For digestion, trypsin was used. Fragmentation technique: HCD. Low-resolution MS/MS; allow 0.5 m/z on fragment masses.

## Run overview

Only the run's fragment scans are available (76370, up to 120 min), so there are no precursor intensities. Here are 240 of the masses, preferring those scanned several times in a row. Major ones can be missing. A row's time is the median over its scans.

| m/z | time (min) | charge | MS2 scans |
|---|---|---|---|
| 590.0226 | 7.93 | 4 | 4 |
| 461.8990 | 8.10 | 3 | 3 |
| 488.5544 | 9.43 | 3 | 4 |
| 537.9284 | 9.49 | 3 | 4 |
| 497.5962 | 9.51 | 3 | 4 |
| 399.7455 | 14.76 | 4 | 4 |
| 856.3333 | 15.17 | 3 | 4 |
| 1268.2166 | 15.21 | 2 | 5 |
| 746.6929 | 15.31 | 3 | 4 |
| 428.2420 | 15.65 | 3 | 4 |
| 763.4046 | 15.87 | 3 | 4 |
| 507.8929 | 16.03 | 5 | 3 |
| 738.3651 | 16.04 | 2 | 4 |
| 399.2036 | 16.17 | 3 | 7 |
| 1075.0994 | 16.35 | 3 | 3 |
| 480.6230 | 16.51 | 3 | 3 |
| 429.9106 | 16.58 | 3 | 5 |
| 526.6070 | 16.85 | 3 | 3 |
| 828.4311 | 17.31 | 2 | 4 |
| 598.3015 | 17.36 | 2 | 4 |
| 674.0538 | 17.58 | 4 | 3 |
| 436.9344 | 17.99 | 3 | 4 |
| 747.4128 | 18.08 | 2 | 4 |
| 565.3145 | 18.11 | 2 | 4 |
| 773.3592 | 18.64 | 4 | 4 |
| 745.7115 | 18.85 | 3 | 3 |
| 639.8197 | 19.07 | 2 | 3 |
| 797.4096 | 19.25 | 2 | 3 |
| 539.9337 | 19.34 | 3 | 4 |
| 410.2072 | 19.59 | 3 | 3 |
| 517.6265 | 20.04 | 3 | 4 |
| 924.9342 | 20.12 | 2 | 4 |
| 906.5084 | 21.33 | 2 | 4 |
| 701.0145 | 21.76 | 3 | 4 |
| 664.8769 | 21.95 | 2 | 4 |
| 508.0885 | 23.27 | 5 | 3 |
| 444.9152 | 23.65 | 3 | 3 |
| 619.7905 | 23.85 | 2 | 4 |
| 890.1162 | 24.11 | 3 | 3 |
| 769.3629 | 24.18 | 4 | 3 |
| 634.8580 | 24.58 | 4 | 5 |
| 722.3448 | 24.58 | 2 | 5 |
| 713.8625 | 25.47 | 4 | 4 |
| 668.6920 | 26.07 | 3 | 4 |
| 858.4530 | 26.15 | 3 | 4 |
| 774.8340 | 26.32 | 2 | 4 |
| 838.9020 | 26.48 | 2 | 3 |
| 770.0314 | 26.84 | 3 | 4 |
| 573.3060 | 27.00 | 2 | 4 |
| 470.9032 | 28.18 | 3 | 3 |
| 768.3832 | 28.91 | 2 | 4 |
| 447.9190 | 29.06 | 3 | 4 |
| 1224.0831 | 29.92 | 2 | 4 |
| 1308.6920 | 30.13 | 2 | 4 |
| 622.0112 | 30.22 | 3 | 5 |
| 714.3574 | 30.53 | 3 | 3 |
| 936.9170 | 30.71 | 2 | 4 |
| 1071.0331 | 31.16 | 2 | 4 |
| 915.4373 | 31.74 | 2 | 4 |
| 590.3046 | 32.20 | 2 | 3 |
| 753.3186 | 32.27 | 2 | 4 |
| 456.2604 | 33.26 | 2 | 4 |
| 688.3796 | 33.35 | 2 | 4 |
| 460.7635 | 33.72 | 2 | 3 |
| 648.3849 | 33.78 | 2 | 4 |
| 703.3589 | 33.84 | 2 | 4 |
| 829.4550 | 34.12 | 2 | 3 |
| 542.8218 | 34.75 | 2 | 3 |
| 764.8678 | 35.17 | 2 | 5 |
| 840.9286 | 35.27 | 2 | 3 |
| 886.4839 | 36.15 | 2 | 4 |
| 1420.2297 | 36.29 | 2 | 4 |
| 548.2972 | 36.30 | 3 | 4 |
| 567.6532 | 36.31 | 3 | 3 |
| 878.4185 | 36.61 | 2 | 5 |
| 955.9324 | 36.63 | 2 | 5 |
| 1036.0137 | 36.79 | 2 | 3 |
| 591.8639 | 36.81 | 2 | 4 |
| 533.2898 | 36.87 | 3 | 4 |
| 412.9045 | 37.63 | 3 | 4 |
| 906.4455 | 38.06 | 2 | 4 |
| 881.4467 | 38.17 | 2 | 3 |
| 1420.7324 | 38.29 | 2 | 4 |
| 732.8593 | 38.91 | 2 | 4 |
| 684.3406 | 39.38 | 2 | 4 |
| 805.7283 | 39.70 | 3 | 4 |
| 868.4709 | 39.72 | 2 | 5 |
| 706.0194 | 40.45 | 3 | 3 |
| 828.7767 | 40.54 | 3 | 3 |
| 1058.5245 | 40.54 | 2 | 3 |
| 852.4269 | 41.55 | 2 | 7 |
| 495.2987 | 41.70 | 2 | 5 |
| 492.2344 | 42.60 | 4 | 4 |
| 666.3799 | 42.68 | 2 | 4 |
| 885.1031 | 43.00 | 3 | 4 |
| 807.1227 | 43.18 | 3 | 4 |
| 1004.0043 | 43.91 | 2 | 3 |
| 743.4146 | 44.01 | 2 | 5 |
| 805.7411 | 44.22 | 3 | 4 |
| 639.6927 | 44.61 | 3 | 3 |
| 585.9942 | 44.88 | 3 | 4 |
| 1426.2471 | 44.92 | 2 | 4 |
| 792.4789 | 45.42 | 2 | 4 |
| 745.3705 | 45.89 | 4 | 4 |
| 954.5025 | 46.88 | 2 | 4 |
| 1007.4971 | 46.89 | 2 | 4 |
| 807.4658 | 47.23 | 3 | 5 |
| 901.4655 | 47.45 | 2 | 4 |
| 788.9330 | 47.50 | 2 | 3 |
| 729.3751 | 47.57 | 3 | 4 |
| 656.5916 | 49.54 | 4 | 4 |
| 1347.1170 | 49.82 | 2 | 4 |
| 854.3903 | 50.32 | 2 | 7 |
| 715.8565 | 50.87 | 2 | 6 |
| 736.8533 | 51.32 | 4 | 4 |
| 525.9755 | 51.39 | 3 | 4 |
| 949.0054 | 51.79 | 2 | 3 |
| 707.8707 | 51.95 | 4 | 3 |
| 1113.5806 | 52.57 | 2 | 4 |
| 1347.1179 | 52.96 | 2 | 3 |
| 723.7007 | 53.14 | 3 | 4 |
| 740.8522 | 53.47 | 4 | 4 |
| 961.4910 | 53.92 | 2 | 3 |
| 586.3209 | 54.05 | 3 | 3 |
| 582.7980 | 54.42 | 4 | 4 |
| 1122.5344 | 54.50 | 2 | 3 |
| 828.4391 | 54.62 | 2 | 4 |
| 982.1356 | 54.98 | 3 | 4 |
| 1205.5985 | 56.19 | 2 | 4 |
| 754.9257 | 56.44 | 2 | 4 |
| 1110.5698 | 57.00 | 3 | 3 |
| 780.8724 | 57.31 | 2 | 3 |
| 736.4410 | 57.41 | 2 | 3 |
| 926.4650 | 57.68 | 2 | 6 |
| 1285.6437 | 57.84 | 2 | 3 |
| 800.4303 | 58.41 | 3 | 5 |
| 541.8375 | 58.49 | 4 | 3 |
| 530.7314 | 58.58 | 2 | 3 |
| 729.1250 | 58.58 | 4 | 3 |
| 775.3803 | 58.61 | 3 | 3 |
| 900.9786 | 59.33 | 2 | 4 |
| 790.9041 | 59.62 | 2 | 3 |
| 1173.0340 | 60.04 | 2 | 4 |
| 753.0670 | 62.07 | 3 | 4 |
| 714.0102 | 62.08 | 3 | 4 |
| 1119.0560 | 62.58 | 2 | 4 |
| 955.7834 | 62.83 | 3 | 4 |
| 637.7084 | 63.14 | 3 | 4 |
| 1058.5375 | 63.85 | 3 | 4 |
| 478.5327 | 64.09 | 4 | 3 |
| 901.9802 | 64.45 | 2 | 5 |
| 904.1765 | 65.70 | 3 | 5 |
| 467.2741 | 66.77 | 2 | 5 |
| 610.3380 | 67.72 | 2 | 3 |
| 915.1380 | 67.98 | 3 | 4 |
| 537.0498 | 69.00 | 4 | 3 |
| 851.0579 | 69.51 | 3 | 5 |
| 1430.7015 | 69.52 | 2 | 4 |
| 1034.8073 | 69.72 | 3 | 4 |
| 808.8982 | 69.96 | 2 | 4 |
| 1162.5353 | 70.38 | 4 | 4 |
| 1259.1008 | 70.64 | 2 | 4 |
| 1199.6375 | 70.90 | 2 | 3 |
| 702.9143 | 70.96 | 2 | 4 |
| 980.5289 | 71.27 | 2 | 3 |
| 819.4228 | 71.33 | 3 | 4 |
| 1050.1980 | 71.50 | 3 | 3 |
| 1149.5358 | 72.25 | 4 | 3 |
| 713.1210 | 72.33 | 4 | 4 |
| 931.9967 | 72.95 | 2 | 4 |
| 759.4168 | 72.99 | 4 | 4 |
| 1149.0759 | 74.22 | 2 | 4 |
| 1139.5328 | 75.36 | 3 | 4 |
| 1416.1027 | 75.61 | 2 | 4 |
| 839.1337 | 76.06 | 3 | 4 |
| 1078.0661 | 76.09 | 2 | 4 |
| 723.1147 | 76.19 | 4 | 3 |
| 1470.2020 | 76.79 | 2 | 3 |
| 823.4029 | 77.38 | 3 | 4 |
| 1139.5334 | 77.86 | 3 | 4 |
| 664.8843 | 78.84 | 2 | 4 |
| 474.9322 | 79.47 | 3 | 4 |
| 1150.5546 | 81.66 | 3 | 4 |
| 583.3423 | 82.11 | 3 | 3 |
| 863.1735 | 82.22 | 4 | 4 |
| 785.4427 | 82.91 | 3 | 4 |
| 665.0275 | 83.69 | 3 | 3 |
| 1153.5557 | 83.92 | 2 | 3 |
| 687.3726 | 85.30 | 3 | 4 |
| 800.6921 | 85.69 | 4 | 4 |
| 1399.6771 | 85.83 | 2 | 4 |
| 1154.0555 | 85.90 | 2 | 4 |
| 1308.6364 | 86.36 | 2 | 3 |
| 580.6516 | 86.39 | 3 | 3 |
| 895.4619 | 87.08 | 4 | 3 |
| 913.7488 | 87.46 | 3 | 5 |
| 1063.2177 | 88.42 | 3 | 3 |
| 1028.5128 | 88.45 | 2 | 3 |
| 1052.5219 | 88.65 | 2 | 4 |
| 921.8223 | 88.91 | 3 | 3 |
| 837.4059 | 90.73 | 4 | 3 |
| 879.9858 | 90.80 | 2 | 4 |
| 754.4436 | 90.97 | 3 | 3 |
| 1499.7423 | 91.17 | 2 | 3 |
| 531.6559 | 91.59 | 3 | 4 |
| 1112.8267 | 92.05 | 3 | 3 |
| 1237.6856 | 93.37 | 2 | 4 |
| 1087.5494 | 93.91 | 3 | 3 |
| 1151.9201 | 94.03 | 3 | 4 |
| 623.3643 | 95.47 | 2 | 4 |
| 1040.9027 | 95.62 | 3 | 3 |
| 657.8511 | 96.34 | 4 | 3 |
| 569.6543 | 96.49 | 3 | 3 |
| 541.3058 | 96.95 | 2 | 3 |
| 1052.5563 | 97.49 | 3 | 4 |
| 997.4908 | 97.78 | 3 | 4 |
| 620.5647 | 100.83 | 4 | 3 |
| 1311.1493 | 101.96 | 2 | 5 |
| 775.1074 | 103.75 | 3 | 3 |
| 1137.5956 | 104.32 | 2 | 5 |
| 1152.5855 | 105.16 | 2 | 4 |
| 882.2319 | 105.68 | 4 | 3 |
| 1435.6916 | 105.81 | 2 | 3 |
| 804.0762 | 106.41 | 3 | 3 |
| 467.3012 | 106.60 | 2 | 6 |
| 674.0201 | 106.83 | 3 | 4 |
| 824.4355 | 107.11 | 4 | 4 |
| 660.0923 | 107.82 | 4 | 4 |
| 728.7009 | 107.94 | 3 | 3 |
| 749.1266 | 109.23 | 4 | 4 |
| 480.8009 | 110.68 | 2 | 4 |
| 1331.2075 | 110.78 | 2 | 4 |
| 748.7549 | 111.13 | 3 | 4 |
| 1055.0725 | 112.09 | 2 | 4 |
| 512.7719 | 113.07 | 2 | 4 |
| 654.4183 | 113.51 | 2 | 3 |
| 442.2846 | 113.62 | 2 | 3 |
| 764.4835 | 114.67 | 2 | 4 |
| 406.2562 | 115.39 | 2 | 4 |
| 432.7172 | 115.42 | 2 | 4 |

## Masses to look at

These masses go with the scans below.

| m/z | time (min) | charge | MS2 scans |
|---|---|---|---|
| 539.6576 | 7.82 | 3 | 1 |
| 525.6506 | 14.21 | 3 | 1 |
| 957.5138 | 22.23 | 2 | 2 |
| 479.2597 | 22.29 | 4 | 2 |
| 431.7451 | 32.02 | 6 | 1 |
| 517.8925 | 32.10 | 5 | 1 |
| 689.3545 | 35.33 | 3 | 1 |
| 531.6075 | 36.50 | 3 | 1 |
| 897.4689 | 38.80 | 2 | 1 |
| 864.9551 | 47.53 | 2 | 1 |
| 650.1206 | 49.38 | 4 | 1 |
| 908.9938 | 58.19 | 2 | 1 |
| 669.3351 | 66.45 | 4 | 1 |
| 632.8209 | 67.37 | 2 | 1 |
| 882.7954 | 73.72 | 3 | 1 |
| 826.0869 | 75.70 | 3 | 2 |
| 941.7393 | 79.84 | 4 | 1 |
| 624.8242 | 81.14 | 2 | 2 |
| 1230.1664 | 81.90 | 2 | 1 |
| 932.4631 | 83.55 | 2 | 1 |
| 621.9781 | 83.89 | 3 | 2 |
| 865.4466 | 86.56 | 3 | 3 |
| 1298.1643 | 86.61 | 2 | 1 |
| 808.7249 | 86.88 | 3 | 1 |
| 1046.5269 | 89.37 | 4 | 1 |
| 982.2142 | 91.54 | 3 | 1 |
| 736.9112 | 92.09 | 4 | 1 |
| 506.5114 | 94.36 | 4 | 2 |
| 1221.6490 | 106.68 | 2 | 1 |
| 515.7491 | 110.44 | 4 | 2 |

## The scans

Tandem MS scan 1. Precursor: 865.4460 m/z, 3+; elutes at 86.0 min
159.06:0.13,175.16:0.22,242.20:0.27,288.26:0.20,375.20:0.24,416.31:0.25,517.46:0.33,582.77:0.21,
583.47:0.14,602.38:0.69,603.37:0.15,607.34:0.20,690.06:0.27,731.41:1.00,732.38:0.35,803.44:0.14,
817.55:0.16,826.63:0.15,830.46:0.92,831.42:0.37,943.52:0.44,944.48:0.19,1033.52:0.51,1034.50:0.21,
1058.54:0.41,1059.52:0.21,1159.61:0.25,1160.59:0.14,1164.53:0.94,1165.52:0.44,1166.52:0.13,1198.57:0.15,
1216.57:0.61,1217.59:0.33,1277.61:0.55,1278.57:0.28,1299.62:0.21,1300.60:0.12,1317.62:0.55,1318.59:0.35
Ranking:
1. LQVEHPVTEMITGTDLVEWQLR (0.99)
Annotation: [(175.16, "y1"), (288.26, "y2"), (416.31, "y3"), (602.38, "y4"), (731.41, "y5"), (830.46, "y6"), (943.52, "y7"), (1058.54, "y8"), (1159.61, "y9"), (1216.57, "y10"), (1317.62, "y11"), (242.20, "b2"), (607.34, "b5"), (803.44, "b7"), (1033.52, "b9"), (517.46, "b9++"), (1164.53, "b10"), (582.77, "b10++"), (1277.61, "b11"), (690.06, "b12++"), (826.63, "b15++"), (1198.57, "y10-H2O"), (1299.62, "y11-H2O"), (817.55, "b15-H2O++"), (159.06, "imm W"), (603.37, "y4 isotope"), (732.38, "y5 isotope"), (831.42, "y6 isotope"), (944.48, "y7 isotope"), (1034.50, "b9 isotope"), (1059.52, "y8 isotope"), (1160.59, "y9 isotope"), (1165.52, "b10 isotope"), (1217.59, "y10 isotope"), (1278.57, "b11 isotope"), (1300.60, "y11-H2O isotope"), (1318.59, "y11 isotope")]

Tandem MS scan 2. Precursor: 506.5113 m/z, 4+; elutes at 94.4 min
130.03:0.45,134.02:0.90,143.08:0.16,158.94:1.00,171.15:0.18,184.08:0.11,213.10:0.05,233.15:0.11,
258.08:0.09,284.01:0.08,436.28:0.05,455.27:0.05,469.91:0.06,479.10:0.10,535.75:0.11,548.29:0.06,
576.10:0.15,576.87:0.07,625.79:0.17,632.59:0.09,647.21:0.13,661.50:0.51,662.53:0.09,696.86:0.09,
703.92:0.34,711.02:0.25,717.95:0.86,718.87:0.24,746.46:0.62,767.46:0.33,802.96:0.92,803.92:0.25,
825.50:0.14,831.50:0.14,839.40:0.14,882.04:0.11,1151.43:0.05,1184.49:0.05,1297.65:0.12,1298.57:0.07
Ranking:
1. IGLAEEIRHMFHVAWVD (0.99)
Annotation: [(134.02, "y1"), (233.15, "y2"), (171.15, "b2"), (576.10, "b10++"), (717.95, "b12++"), (479.10, "b12+++"), (767.46, "b13++"), (802.96, "b14++"), (535.75, "b14+++"), (696.86, "y11-H2O++"), (143.08, "a2"), (1297.65, "y10 or b11"), (158.94, "imm W")]

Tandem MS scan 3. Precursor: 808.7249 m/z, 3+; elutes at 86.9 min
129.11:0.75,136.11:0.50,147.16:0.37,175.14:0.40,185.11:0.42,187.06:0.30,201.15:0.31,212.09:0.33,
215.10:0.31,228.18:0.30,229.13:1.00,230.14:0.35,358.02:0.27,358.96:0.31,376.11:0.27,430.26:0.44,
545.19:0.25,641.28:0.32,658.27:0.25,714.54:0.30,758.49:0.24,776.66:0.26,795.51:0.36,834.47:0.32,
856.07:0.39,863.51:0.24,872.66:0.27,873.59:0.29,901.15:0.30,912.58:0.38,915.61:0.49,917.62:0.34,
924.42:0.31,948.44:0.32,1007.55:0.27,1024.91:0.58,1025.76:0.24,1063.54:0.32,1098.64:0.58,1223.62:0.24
Ranking:
1. NNFSDTGNFGFGIQ[Deamidated]EHIDLGIK (0.75)
2. NNFSDTGNFGFGIQEHIDLGIK via the M+1 peak (0.05)
3. NNFSDTGN[Deamidated]FGFGIQEHIDLGIK (0.05)
Annotation for the first candidate: [(147.16, "y1"), (430.26, "y4"), (545.19, "y5"), (658.27, "y6"), (795.51, "y7"), (1223.62, "y11"), (714.54, "y13++"), (873.59, "y16++"), (1024.91, "y19++"), (1098.64, "y20++"), (229.13, "b2"), (376.11, "b3"), (129.11, "y1-H2O"), (212.09, "b2-NH3"), (201.15, "a2"), (924.42, "y8 or y17++")]

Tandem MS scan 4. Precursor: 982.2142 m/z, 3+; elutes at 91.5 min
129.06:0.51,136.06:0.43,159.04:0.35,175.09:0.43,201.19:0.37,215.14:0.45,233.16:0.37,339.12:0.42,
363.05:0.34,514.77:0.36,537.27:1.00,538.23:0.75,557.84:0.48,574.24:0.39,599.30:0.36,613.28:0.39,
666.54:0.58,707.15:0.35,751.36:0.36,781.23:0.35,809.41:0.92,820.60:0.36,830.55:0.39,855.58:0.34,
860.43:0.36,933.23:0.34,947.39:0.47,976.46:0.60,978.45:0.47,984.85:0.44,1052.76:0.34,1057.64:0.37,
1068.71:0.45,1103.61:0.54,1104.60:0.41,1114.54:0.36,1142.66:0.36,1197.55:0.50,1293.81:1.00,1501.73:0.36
Ranking:
1. TRLGANPVPLQLAIGAEEHFTGVVDLVK (0.90)
Annotation: [(830.55, "y8"), (1114.54, "y10"), (557.84, "y10++"), (1068.71, "y20++"), (613.28, "b6"), (809.41, "b8"), (574.24, "b11++"), (666.54, "b13++"), (1501.73, "b15"), (984.85, "b19++"), (1293.81, "b25++"), (129.06, "y1-H2O"), (751.36, "b15++ or y14++"), (976.46, "parent-H2O+++")]

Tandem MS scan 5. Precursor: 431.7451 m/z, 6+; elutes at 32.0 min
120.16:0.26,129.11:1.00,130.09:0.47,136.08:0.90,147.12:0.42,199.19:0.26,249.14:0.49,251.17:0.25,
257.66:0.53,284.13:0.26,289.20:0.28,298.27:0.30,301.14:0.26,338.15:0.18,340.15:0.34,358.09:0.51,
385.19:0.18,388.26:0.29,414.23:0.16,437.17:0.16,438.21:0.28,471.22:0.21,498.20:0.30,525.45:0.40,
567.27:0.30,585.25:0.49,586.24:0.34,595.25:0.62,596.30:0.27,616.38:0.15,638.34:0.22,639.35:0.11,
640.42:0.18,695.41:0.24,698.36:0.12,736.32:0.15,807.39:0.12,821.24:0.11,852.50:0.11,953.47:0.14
Ranking:
1. GYHLAQGNPAREIKPTTILHVAAK (0.90)
Annotation: [(147.12, "y1"), (289.20, "y3"), (388.26, "y4"), (525.45, "y5"), (638.34, "y6"), (852.50, "y8"), (953.47, "y9"), (358.09, "b3"), (471.22, "b4"), (129.11, "y1-H2O"), (340.15, "b3-H2O"), (695.41, "b13-H2O++"), (136.08, "imm Y"), (639.35, "y6 isotope")]

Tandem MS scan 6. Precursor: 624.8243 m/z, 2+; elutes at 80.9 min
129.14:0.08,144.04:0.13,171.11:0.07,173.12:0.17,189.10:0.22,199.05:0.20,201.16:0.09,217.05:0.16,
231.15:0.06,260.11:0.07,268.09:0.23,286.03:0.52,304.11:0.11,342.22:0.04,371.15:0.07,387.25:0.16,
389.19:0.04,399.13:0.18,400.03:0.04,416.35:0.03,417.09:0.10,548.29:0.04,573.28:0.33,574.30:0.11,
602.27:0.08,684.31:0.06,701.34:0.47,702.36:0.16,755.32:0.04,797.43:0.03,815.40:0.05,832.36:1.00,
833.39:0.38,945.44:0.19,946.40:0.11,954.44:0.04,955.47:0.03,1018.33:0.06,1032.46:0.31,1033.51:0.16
Ranking:
1. DTSIMQWRVI (0.99)
Annotation: [(231.15, "y2"), (387.25, "y3"), (573.28, "y4"), (701.34, "y5"), (832.36, "y6"), (945.44, "y7"), (1032.46, "y8"), (217.05, "b2"), (304.11, "b3"), (417.09, "b4"), (548.29, "b5"), (1018.33, "b8"), (684.31, "y5-NH3"), (815.40, "y6-NH3"), (199.05, "b2-H2O"), (286.03, "b3-H2O"), (399.13, "b4-H2O"), (189.10, "a2"), (389.19, "a4"), (400.03, "b4-H2O isotope"), (574.30, "y4 isotope"), (702.36, "y5 isotope"), (833.39, "y6 isotope"), (946.40, "y7 isotope"), (1033.51, "y8 isotope")]

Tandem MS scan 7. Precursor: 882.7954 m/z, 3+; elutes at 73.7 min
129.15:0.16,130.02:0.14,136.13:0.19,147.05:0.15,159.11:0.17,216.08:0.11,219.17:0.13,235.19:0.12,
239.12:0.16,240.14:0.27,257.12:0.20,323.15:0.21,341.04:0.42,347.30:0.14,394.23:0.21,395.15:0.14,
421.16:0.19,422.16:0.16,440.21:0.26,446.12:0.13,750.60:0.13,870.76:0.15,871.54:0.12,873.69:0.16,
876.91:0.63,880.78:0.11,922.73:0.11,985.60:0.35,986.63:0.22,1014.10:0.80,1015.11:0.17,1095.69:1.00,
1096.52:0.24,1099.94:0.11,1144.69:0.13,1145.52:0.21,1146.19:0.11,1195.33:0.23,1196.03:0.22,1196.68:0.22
Ranking:
1. QQTVYGPLMEYIADNRIHAVSIK (0.90)
Annotation: [(147.05, "y1"), (347.30, "y3"), (446.12, "y4"), (750.60, "y13++"), (880.78, "y15++"), (985.60, "y17++"), (1014.10, "y18++"), (1095.69, "y19++"), (1145.52, "y20++"), (1196.03, "y21++"), (257.12, "b2"), (239.12, "b2-H2O"), (240.14, "b2-NH3"), (341.04, "b3-NH3"), (440.21, "b4-NH3"), (129.15, "y1-H2O or b2++"), (876.91, "parent-H2O+++"), (136.13, "imm Y")]

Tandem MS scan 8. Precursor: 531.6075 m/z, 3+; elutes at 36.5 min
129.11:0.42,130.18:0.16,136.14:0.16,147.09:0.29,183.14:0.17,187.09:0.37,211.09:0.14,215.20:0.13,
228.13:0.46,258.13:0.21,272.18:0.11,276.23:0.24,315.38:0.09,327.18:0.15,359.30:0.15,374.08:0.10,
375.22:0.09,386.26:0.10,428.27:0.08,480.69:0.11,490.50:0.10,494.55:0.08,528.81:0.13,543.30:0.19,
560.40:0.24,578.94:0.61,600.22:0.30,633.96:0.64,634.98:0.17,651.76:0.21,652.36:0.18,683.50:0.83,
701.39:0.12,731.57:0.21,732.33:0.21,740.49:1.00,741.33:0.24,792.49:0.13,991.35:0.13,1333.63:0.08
Ranking:
1. INVFDRSMSPAVEK (0.99)
Annotation: [(147.09, "y1"), (276.23, "y2"), (375.22, "y3"), (543.30, "y5"), (272.18, "y5++"), (560.40, "y10++"), (374.08, "y10+++"), (633.96, "y11++"), (683.50, "y12++"), (740.49, "y13++"), (228.13, "b2"), (327.18, "b3"), (129.11, "y1-H2O"), (258.13, "y2-H2O"), (428.27, "y4-H2O"), (731.57, "y13-H2O++"), (211.09, "b2-NH3")]

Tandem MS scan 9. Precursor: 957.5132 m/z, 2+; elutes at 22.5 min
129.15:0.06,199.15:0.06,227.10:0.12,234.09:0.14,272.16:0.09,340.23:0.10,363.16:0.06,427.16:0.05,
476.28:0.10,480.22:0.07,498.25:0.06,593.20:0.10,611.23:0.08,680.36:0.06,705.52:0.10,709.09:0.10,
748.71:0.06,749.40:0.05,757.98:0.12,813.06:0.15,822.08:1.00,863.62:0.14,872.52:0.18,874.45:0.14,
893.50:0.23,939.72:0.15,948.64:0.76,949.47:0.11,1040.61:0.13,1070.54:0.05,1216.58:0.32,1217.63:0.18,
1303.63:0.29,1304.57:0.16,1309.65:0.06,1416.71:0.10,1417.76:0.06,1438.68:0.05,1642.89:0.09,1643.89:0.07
Ranking:
1. LGTPELSPTERKELESK (0.99)
Annotation: [(234.09, "y2"), (363.16, "y3"), (476.28, "y4"), (1216.58, "y10"), (1303.63, "y11"), (1416.71, "y12"), (709.09, "y12++"), (1642.89, "y14"), (822.08, "y14++"), (272.16, "b3"), (498.25, "b5"), (611.23, "b6"), (1309.65, "b12"), (1438.68, "b13"), (129.15, "y1-H2O"), (813.06, "y14-H2O++"), (863.62, "y15-H2O++"), (480.22, "b5-H2O"), (593.20, "b6-H2O"), (680.36, "b7-H2O"), (872.52, "y15++ or y7-NH3"), (948.64, "parent-H2O++"), (1217.63, "y10 isotope"), (1304.57, "y11 isotope"), (1417.76, "y12 isotope"), (1643.89, "y14 isotope")]

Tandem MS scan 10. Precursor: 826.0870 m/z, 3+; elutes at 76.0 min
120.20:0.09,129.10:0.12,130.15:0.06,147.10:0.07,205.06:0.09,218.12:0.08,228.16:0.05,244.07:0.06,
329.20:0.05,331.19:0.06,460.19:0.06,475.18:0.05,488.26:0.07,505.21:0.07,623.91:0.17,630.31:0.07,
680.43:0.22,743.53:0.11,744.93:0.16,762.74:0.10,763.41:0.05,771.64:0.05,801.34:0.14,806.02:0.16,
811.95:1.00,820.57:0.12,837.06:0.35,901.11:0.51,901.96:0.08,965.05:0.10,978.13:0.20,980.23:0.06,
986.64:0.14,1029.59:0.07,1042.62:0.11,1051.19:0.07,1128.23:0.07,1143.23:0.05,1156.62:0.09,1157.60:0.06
Ranking:
1. FGGNEK[Carbamyl]QALELPRELFEEQAK (0.90)
Annotation: [(147.10, "y1"), (218.12, "y2"), (475.18, "y4"), (623.91, "y10++"), (680.43, "y11++"), (744.93, "y12++"), (801.34, "y13++"), (837.06, "y14++"), (901.11, "y15++"), (986.64, "y16++"), (1051.19, "y17++"), (205.06, "b2"), (505.21, "b5"), (129.10, "y1-H2O"), (329.20, "y3-NH3"), (244.07, "b3-H2O"), (120.20, "imm F")]

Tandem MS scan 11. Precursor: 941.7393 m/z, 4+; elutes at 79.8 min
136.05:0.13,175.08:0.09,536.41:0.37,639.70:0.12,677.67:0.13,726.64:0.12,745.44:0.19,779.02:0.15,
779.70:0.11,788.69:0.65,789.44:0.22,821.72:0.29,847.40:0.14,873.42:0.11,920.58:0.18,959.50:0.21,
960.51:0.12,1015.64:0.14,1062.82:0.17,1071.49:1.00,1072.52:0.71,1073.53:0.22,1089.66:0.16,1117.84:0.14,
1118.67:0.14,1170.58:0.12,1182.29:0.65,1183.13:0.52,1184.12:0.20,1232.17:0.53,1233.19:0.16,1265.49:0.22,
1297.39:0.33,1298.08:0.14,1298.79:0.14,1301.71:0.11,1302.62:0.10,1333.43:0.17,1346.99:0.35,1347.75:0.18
Ranking: no reliable match

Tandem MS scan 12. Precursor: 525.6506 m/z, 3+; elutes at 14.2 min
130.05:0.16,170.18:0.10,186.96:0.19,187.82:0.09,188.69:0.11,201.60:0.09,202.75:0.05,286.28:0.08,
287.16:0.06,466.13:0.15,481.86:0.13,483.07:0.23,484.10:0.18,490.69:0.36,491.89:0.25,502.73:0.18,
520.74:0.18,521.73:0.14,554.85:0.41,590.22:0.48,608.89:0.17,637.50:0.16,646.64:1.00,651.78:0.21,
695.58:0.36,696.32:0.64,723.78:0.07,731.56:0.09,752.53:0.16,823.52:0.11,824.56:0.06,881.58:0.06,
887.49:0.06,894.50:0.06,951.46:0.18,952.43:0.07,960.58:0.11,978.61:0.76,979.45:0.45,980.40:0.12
Ranking:
1. GQVLAKPGTIKPHTK (0.99)
Annotation: [(881.58, "y8"), (978.61, "y9"), (695.58, "y13++"), (130.05, "y1-NH3"), (960.58, "y9-H2O"), (979.45, "y9 isotope")]

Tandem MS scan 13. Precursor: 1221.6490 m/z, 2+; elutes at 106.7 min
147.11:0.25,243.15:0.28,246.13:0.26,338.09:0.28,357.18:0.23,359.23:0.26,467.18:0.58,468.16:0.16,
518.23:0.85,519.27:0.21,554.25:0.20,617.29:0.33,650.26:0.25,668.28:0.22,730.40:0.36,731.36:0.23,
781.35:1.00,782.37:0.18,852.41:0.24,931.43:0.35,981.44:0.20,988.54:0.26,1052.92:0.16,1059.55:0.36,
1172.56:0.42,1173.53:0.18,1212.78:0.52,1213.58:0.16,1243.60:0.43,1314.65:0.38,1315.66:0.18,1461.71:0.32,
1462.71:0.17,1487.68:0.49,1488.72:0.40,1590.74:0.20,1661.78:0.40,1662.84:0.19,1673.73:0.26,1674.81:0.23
Ranking:
1. [Gln->pyro-Glu]-QLLESNIAEFAALQATREDIVK (0.99)
Annotation: [(147.11, "y1"), (246.13, "y2"), (359.23, "y3"), (931.43, "y8"), (1059.55, "y9"), (1172.56, "y10"), (1243.60, "y11"), (1314.65, "y12"), (1461.71, "y13"), (1590.74, "y14"), (1661.78, "y15"), (988.54, "y18++"), (1052.92, "y19++"), (338.09, "b3"), (467.18, "b4"), (554.25, "b5"), (668.28, "b6"), (781.35, "b7"), (852.41, "b8"), (981.44, "b9"), (650.26, "b6-H2O"), (1212.78, "parent-H2O++"), (468.16, "b4 isotope"), (782.37, "b7 isotope"), (1173.53, "y10 isotope"), (1315.66, "y12 isotope"), (1462.71, "y13 isotope"), (1662.84, "y15 isotope")]

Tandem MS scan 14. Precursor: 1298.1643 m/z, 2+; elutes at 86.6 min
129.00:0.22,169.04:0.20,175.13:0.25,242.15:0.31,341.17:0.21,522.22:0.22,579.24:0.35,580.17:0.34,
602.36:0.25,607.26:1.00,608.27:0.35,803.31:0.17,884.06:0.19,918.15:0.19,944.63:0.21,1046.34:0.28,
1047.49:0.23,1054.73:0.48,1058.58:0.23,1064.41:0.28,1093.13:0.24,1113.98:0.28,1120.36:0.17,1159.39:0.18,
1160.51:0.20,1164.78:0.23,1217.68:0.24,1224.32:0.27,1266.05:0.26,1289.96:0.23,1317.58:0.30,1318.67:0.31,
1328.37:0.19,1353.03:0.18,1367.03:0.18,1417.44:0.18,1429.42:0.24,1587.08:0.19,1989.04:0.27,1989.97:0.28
Ranking:
1. LQVEHPVTEMITGTDLVEWQ[Deamidated]LR (0.30)
Annotation: [(175.13, "y1"), (944.63, "y7"), (1160.51, "y9"), (1217.68, "y10"), (1318.67, "y11"), (1989.04, "y17"), (242.15, "b2"), (341.17, "b3"), (607.26, "b5"), (803.31, "b7"), (1164.78, "b10"), (1054.73, "y18-H2O++"), (579.24, "a5"), (608.27, "b5 isotope"), (1989.97, "y17 isotope")]

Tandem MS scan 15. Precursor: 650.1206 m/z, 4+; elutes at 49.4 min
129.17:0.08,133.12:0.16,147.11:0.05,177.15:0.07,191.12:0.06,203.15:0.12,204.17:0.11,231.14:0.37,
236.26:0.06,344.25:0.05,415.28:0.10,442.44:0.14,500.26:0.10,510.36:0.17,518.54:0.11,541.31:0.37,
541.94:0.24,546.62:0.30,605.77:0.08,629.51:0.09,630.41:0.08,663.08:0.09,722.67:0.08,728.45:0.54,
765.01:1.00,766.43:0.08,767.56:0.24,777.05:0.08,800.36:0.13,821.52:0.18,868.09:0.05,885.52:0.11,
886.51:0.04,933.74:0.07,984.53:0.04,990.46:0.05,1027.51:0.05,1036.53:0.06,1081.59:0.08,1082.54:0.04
Ranking: not identified

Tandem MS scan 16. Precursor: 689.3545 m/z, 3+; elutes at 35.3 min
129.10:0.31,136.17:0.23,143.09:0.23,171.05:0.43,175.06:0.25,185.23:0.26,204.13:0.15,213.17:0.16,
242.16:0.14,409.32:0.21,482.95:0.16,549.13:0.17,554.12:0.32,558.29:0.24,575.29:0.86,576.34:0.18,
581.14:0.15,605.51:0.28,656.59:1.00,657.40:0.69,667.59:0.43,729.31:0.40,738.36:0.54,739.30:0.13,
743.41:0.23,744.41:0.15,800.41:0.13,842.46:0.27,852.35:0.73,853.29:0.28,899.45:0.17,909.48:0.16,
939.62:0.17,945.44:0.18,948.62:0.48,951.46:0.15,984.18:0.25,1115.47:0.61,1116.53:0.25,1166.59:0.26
Ranking:
1. VAATRTEIGTDVNYGEITR (0.99)
Annotation: [(175.06, "y1"), (575.29, "y5"), (738.36, "y6"), (852.35, "y7"), (951.46, "y8"), (948.62, "y17++"), (984.18, "y18++"), (656.59, "y18+++"), (171.05, "b2"), (242.16, "b3"), (729.31, "b7"), (842.46, "b8"), (899.45, "b9"), (1115.47, "b11"), (939.62, "y17-H2O++"), (143.09, "a2"), (558.29, "b11++ or y5-NH3"), (136.17, "imm Y"), (576.34, "y5 isotope"), (739.30, "y6 isotope"), (853.29, "y7 isotope"), (1116.53, "b11 isotope")]

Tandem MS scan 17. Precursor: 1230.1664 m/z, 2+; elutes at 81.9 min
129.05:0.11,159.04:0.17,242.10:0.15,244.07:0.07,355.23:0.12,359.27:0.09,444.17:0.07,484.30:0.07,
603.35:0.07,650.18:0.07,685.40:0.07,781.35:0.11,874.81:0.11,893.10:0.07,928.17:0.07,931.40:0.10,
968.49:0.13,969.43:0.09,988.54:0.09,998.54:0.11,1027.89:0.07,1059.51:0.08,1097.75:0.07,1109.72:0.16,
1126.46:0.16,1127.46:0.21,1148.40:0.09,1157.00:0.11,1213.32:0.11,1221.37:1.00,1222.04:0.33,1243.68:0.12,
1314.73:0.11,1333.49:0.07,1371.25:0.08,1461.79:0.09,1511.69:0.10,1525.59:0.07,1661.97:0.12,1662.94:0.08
Relative to scan 13, the neutral mass is about 17.03 Da heavier. The peaks in common include scan 13's y3, y8, y9, y11, y12, y13, y15 and y18++. Moved by the same mass: scan 13's b3 to 355.23, b4 to 484.30, b6 to 685.40, b9 to 998.54.
Ranking:
1. QLLESNIAEFAALQATREDIVK (0.99)
Annotation: [(359.27, "y3"), (603.35, "y5"), (931.40, "y8"), (1059.51, "y9"), (1243.68, "y11"), (1314.73, "y12"), (1461.79, "y13"), (1661.97, "y15"), (988.54, "y18++"), (1109.72, "y20++"), (242.10, "b2"), (355.23, "b3"), (484.30, "b4"), (685.40, "b6"), (998.54, "b9"), (129.05, "y1-H2O"), (781.35, "b7-NH3"), (1127.46, "b10-H2O"), (1511.69, "b14-NH3"), (1157.00, "b21++ or y21-H2O++"), (1221.37, "parent-H2O++"), (1222.04, "parent-NH3++"), (1662.94, "y15 isotope")]

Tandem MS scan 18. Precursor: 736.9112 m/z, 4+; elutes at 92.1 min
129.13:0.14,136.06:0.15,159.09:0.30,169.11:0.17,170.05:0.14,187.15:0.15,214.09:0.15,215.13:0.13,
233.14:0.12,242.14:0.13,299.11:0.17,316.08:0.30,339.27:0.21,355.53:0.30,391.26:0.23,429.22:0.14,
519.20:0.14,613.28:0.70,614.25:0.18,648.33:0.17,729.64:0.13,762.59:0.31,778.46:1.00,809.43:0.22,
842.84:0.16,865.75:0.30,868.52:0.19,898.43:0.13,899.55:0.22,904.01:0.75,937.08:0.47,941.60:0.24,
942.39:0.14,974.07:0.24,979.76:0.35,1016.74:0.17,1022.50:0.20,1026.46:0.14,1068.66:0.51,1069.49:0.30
The same neutral mass as scan 4, at another charge. The peaks in common include scan 4's b6, b8 and y20++.
Ranking:
1. TRLGANPVPLQLAIGAEEHFTGVVDLVK (0.90)
Annotation: [(729.64, "y7"), (899.55, "y17++"), (1068.66, "y20++"), (613.28, "b6"), (355.53, "b7++"), (809.43, "b8"), (129.13, "y1-H2O"), (614.25, "b6 isotope")]

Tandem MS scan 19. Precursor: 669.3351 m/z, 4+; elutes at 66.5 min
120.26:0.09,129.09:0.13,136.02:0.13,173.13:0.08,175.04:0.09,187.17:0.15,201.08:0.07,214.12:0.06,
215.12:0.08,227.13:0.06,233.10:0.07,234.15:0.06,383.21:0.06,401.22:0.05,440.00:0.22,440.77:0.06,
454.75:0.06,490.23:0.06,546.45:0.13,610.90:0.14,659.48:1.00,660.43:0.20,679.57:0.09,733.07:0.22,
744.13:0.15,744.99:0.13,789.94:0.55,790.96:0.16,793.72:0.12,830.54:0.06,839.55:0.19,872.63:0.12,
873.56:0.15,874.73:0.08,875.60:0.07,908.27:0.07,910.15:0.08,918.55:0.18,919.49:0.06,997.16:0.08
Ranking:
1. YSDN[Deamidated]GSTLSAVNFPEVSLPLHGGRR (0.70)
Annotation: [(175.04, "y1"), (546.45, "y10++"), (610.90, "y11++"), (659.48, "y12++"), (440.00, "y12+++"), (733.07, "y13++"), (789.94, "y14++"), (839.55, "y15++"), (918.55, "y17++"), (679.57, "b13++"), (830.54, "y15-H2O++"), (233.10, "b2-H2O"), (908.27, "b9-H2O"), (120.26, "imm F"), (136.02, "imm Y")]

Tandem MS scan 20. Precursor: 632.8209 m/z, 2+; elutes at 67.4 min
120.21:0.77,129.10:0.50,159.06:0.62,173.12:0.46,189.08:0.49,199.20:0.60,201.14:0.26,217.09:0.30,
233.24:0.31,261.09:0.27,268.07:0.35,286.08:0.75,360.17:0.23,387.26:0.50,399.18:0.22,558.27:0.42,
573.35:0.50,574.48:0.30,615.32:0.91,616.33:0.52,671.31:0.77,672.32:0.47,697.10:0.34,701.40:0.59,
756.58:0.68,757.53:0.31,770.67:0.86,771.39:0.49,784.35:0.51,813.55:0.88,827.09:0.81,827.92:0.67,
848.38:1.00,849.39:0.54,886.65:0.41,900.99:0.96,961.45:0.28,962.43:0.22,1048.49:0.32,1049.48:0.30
Compared with scan 6, this peptide measures about 15.99 Da heavier. Recurring here: scan 6's b2, y3, y4 and y5. Moved by the same mass: scan 6's y6 to 848.38, y7 to 961.45, y8 to 1048.49.
Ranking:
1. DTSIM[Oxidation]QWRVI (0.99)
Annotation: [(387.26, "y3"), (573.35, "y4"), (701.40, "y5"), (848.38, "y6"), (961.45, "y7"), (1048.49, "y8"), (217.09, "b2"), (286.08, "b3-H2O"), (399.18, "b4-H2O"), (189.08, "a2"), (159.06, "imm W"), (849.39, "y6 isotope"), (962.43, "y7 isotope")]

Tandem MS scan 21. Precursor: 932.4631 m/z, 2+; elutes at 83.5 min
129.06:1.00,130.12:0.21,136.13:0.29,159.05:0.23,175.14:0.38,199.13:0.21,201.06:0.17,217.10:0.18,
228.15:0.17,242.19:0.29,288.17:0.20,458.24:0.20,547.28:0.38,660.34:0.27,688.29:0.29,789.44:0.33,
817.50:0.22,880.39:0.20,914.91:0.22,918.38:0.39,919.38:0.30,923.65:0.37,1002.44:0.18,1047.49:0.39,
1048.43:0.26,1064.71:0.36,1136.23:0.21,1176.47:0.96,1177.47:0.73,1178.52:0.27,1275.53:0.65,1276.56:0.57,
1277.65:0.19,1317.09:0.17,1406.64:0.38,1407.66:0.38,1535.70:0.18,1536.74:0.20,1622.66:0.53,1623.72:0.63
Ranking:
1. KLSEMVEEELEQMIR (0.99)
Annotation: [(175.14, "y1"), (288.17, "y2"), (547.28, "y4"), (789.44, "y6"), (918.38, "y7"), (1047.49, "y8"), (1176.47, "y9"), (1275.53, "y10"), (1406.64, "y11"), (1535.70, "y12"), (1622.66, "y13"), (242.19, "b2"), (458.24, "b4"), (688.29, "b6"), (817.50, "b7"), (660.34, "a6"), (923.65, "parent-H2O++"), (919.38, "y7 isotope"), (1048.43, "y8 isotope"), (1177.47, "y9 isotope"), (1276.56, "y10 isotope"), (1407.66, "y11 isotope"), (1536.74, "y12 isotope"), (1623.72, "y13 isotope")]

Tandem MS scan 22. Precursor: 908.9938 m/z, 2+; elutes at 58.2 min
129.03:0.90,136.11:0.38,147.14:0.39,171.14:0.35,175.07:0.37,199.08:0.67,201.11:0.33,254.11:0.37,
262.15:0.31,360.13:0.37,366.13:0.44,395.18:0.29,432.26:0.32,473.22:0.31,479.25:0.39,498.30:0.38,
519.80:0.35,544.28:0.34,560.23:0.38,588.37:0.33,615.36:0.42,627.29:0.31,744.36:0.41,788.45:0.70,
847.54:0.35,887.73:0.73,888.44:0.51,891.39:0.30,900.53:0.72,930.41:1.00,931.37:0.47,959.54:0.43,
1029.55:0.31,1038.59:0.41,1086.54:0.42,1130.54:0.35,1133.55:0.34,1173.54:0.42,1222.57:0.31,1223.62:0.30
Ranking:
1. RIIN[Deamidated]EPTAAALAYGLDK (0.45)
2. RIIN[Deamidated]EPTAAAIAYGLDK (0.45)
The sequence fits with Ile and with Leu.
Annotation for the first candidate: [(147.14, "y1"), (262.15, "y2"), (432.26, "y4"), (498.30, "b4"), (627.29, "b5"), (1038.59, "b10"), (1222.57, "b12"), (129.03, "a1 or y1-H2O"), (136.11, "imm Y"), (1223.62, "b12 isotope")]

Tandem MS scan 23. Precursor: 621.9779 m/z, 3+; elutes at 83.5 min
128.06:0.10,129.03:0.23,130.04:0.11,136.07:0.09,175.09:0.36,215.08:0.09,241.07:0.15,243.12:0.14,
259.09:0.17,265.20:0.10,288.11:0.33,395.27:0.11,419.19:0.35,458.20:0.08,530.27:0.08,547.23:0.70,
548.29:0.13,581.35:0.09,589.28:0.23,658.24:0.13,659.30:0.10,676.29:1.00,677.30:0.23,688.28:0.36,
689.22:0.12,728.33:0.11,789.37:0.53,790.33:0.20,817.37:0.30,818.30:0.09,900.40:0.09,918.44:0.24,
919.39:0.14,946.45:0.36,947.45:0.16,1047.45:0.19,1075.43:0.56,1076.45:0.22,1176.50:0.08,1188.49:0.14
Same neutral mass as scan 21, at another charge and at about the same time. The peaks in common include that scan's b7, y1, y2, y4, y6, y7, y8 and y9.
Ranking:
1. KLSEMVEEELEQMIR (0.99)
Annotation: [(175.09, "y1"), (288.11, "y2"), (419.19, "y3"), (547.23, "y4"), (676.29, "y5"), (789.37, "y6"), (395.27, "y6++"), (918.44, "y7"), (1047.45, "y8"), (1176.50, "y9"), (458.20, "b4"), (589.28, "b5"), (688.28, "b6"), (817.37, "b7"), (946.45, "b8"), (1075.43, "b9"), (1188.49, "b10"), (530.27, "y4-NH3"), (658.24, "y5-H2O"), (900.40, "y7-H2O"), (548.29, "y4 isotope"), (677.30, "y5 isotope"), (689.22, "b6 isotope"), (790.33, "y6 isotope"), (818.30, "b7 isotope"), (919.39, "y7 isotope"), (947.45, "b8 isotope"), (1076.45, "b9 isotope")]

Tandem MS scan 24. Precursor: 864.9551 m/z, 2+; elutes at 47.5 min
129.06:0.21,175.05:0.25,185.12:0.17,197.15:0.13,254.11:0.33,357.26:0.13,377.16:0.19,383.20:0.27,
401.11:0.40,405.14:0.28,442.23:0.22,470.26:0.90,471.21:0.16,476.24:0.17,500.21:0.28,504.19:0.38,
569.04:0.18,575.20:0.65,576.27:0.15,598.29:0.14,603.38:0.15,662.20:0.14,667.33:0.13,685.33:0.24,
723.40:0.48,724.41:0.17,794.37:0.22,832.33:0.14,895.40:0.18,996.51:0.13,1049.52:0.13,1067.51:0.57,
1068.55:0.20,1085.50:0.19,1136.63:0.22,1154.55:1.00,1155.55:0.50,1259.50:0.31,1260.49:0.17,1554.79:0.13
Ranking:
1. KVEIPGVATTASPSSEVG (0.99)
Annotation: [(175.05, "y2"), (575.20, "y6"), (662.20, "y7"), (1259.50, "y14"), (357.26, "b3"), (470.26, "b4"), (723.40, "b7"), (794.37, "b8"), (895.40, "b9"), (996.51, "b10"), (1067.51, "b11"), (1154.55, "b12"), (1554.79, "b16"), (1049.52, "b11-H2O"), (1136.63, "b12-H2O"), (442.23, "a4"), (471.21, "b4 isotope"), (576.27, "y6 isotope"), (724.41, "b7 isotope"), (1068.55, "b11 isotope"), (1155.55, "b12 isotope"), (1260.49, "y14 isotope")]

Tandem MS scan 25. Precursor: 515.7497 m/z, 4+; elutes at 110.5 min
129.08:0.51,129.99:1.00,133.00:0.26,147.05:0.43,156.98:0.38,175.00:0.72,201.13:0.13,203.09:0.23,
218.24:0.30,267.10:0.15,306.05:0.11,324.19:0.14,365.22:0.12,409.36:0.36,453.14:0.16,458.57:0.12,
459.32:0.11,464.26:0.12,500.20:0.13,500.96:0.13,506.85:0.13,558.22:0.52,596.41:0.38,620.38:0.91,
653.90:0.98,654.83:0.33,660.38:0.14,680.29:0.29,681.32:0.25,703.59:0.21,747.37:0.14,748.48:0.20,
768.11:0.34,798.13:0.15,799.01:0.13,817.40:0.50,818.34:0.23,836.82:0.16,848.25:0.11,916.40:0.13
Ranking:
1. TTGEHEVN[Deamidated]FQVHSEVFAK (0.85)
2. TTGEHEVNFQ[Deamidated]VHSEVFAK (0.10)
The site of the modification is ambiguous.
Annotation for the first candidate: [(147.05, "y1"), (218.24, "y2"), (365.22, "y3"), (464.26, "y4"), (680.29, "y6"), (817.40, "y7"), (409.36, "y7++"), (916.40, "y8"), (596.41, "y10++"), (653.90, "y11++"), (703.59, "y12++"), (768.11, "y13++"), (836.82, "y14++"), (558.22, "y14+++"), (203.09, "b2"), (848.25, "b15++"), (129.08, "y1-H2O"), (201.13, "y2-NH3"), (175.00, "a2"), (500.20, "b9-NH3++ or b9-H2O++"), (818.34, "y7 isotope")]

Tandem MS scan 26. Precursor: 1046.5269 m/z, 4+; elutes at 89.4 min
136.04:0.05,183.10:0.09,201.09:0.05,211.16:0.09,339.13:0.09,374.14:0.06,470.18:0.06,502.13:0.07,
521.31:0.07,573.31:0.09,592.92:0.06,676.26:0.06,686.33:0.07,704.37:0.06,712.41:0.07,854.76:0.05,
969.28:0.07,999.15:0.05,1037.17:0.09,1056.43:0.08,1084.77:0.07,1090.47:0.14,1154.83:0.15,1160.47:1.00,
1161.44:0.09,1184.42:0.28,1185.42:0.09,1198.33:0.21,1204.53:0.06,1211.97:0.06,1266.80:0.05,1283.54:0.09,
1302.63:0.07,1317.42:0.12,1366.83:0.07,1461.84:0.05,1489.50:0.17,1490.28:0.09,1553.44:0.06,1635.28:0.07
Ranking:
1. VGLSFSLPIYQGGMVNSQVK[Carbamyl]QAQYNFVGASEQLESAHR (0.30)
Annotation: [(470.18, "y4"), (712.41, "y6"), (969.28, "y8"), (1056.43, "y9"), (1184.42, "y11"), (592.92, "y11++"), (1283.54, "y12"), (1317.42, "y23++"), (1489.50, "y27++"), (1635.28, "y29++"), (1090.47, "y29+++"), (1160.47, "y31+++"), (1198.33, "y32+++"), (704.37, "b7"), (339.13, "b4-H2O"), (573.31, "b6-H2O"), (686.33, "b7-H2O"), (1302.63, "b13-NH3"), (676.26, "a7"), (1154.83, "y31-H2O+++ or y31-NH3+++"), (136.04, "imm Y"), (1185.42, "y11 isotope")]

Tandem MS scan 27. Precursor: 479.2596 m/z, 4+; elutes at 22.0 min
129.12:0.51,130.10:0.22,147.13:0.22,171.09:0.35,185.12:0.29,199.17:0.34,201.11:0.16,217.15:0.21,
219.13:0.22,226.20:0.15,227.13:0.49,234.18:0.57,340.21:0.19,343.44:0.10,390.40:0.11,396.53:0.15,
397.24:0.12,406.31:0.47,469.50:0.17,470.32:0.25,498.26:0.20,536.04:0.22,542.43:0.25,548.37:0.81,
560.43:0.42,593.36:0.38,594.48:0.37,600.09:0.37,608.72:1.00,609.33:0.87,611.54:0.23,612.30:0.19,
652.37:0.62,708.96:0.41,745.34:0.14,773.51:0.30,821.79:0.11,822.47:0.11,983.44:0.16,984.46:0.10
The same neutral mass as scan 9, at another charge and at about the same time. The peaks in common include that scan's b5, b6, y2, y12++ and y14++.
Ranking:
1. LGTPELSPTERKELESK (0.99)
Annotation: [(147.13, "y1"), (234.18, "y2"), (560.43, "y9++"), (608.72, "y10++"), (406.31, "y10+++"), (652.37, "y11++"), (708.96, "y12++"), (773.51, "y13++"), (821.79, "y14++"), (548.37, "y14+++"), (171.09, "b2"), (498.26, "b5"), (611.54, "b6"), (129.12, "y1-H2O"), (217.15, "y2-NH3"), (593.36, "b6-H2O"), (470.32, "a5")]

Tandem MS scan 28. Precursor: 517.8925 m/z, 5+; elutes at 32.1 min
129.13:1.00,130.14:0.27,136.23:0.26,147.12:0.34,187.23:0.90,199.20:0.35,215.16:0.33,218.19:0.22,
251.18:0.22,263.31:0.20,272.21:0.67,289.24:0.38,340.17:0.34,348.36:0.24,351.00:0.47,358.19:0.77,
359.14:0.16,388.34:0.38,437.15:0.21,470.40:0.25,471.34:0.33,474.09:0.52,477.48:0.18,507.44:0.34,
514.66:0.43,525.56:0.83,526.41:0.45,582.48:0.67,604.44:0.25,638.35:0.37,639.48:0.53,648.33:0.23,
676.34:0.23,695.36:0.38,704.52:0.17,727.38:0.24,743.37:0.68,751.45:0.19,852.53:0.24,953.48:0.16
The same neutral mass as scan 5, in a different charge state and at about the same time. Shared peaks include scan 5's b3, b4, y1, y3, y4, y5, y6 and y8.
Ranking:
1. GYHLAQGNPAREIKPTTILHVAAK (0.99)
Annotation: [(147.12, "y1"), (218.19, "y2"), (289.24, "y3"), (388.34, "y4"), (525.56, "y5"), (263.31, "y5++"), (638.35, "y6"), (751.45, "y7"), (852.53, "y8"), (477.48, "y9++"), (582.48, "y16+++"), (358.19, "b3"), (471.34, "b4"), (727.38, "b7"), (704.52, "b13++"), (129.13, "y1-H2O"), (507.44, "y5-H2O"), (340.17, "b3-H2O"), (514.66, "parent-H2O^5"), (136.23, "imm Y"), (359.14, "b3 isotope")]

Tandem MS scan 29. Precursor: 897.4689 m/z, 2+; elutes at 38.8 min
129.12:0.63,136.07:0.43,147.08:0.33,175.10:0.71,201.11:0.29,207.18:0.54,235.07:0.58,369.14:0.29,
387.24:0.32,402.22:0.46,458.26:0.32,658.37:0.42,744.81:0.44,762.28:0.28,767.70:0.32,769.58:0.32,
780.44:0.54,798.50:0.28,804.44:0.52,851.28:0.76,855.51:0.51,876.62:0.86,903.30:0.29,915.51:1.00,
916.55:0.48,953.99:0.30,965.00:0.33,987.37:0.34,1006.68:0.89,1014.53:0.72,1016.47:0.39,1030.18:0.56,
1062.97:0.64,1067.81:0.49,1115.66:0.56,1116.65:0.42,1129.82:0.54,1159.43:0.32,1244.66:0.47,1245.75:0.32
Ranking:
1. AYEDAETVTGVINGKVK (0.90)
Annotation: [(147.08, "y1"), (658.37, "y6"), (915.51, "y9"), (458.26, "y9++"), (1014.53, "y10"), (1115.66, "y11"), (1244.66, "y12"), (235.07, "b2"), (129.12, "y1-H2O"), (762.28, "b7-H2O"), (207.18, "a2"), (780.44, "y15++ or b7"), (136.07, "imm Y"), (916.55, "y9 isotope"), (1116.65, "y11 isotope"), (1245.75, "y12 isotope")]

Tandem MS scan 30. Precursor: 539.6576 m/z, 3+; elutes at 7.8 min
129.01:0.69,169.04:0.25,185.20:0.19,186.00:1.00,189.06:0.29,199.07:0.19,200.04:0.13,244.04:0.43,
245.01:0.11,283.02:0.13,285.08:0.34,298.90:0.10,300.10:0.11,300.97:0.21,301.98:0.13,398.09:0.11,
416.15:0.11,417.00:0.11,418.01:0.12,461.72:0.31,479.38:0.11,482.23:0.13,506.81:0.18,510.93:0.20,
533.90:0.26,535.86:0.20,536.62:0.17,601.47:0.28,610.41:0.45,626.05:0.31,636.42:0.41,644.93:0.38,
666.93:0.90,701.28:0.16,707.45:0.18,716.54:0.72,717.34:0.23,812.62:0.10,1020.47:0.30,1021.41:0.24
Ranking:
1. GQVLAKPGTIK[Acetyl]PHTK (0.30)
Annotation: [(482.23, "y4"), (1020.47, "y9"), (510.93, "y9++"), (610.41, "y11++"), (666.93, "y12++"), (716.54, "y13++"), (186.00, "b2"), (285.08, "b3"), (398.09, "b4"), (129.01, "y1-H2O"), (601.47, "y11-H2O++"), (707.45, "y13-H2O++"), (169.04, "b2-NH3"), (533.90, "parent-H2O+++"), (1021.41, "y9 isotope")]

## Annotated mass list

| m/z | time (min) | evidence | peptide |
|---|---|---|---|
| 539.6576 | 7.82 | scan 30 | GQVLAKPGTIK[Acetyl]PHTK (only a guess) |
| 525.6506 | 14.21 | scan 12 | GQVLAKPGTIKPHTK |
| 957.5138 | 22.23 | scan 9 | LGTPELSPTERKELESK |
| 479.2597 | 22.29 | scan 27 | LGTPELSPTERKELESK |
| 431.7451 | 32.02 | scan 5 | GYHLAQGNPAREIKPTTILHVAAK |
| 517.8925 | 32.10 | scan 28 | GYHLAQGNPAREIKPTTILHVAAK |
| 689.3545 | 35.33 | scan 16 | VAATRTEIGTDVNYGEITR |
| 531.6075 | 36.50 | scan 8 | INVFDRSMSPAVEK |
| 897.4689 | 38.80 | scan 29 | AYEDAETVTGVINGKVK |
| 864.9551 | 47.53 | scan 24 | KVEIPGVATTASPSSEVG |
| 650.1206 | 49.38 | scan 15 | unknown |
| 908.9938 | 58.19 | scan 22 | RIIN[Deamidated]EPTAAALAYGLDK (I or L uncertain) |
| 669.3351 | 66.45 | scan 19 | YSDN[Deamidated]GSTLSAVNFPEVSLPLHGGRR (uncertain) |
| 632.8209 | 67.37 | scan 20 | DTSIM[Oxidation]QWRVI |
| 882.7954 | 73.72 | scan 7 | QQTVYGPLMEYIADNRIHAVSIK |
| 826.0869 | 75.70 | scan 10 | FGGNEK[Carbamyl]QALELPRELFEEQAK |
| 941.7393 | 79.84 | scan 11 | unknown |
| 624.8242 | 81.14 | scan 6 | DTSIMQWRVI |
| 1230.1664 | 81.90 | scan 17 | QLLESNIAEFAALQATREDIVK |
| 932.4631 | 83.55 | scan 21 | KLSEMVEEELEQMIR |
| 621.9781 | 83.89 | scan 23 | KLSEMVEEELEQMIR |
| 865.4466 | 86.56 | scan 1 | LQVEHPVTEMITGTDLVEWQLR |
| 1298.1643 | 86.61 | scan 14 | LQVEHPVTEMITGTDLVEWQ[Deamidated]LR (only a guess) |
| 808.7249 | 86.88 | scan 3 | NNFSDTGNFGFGIQ[Deamidated]EHIDLGIK (modification uncertain) |
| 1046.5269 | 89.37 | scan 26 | VGLSFSLPIYQGGMVNSQVK[Carbamyl]QAQYNFVGASEQLESAHR (only a guess) |
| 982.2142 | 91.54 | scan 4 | TRLGANPVPLQLAIGAEEHFTGVVDLVK |
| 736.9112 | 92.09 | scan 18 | TRLGANPVPLQLAIGAEEHFTGVVDLVK |
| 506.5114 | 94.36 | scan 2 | IGLAEEIRHMFHVAWVD |
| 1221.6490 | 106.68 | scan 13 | [Gln->pyro-Glu]-QLLESNIAEFAALQATREDIVK |
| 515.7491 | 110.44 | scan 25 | TTGEHEVN[Deamidated]FQVHSEVFAK (site uncertain) |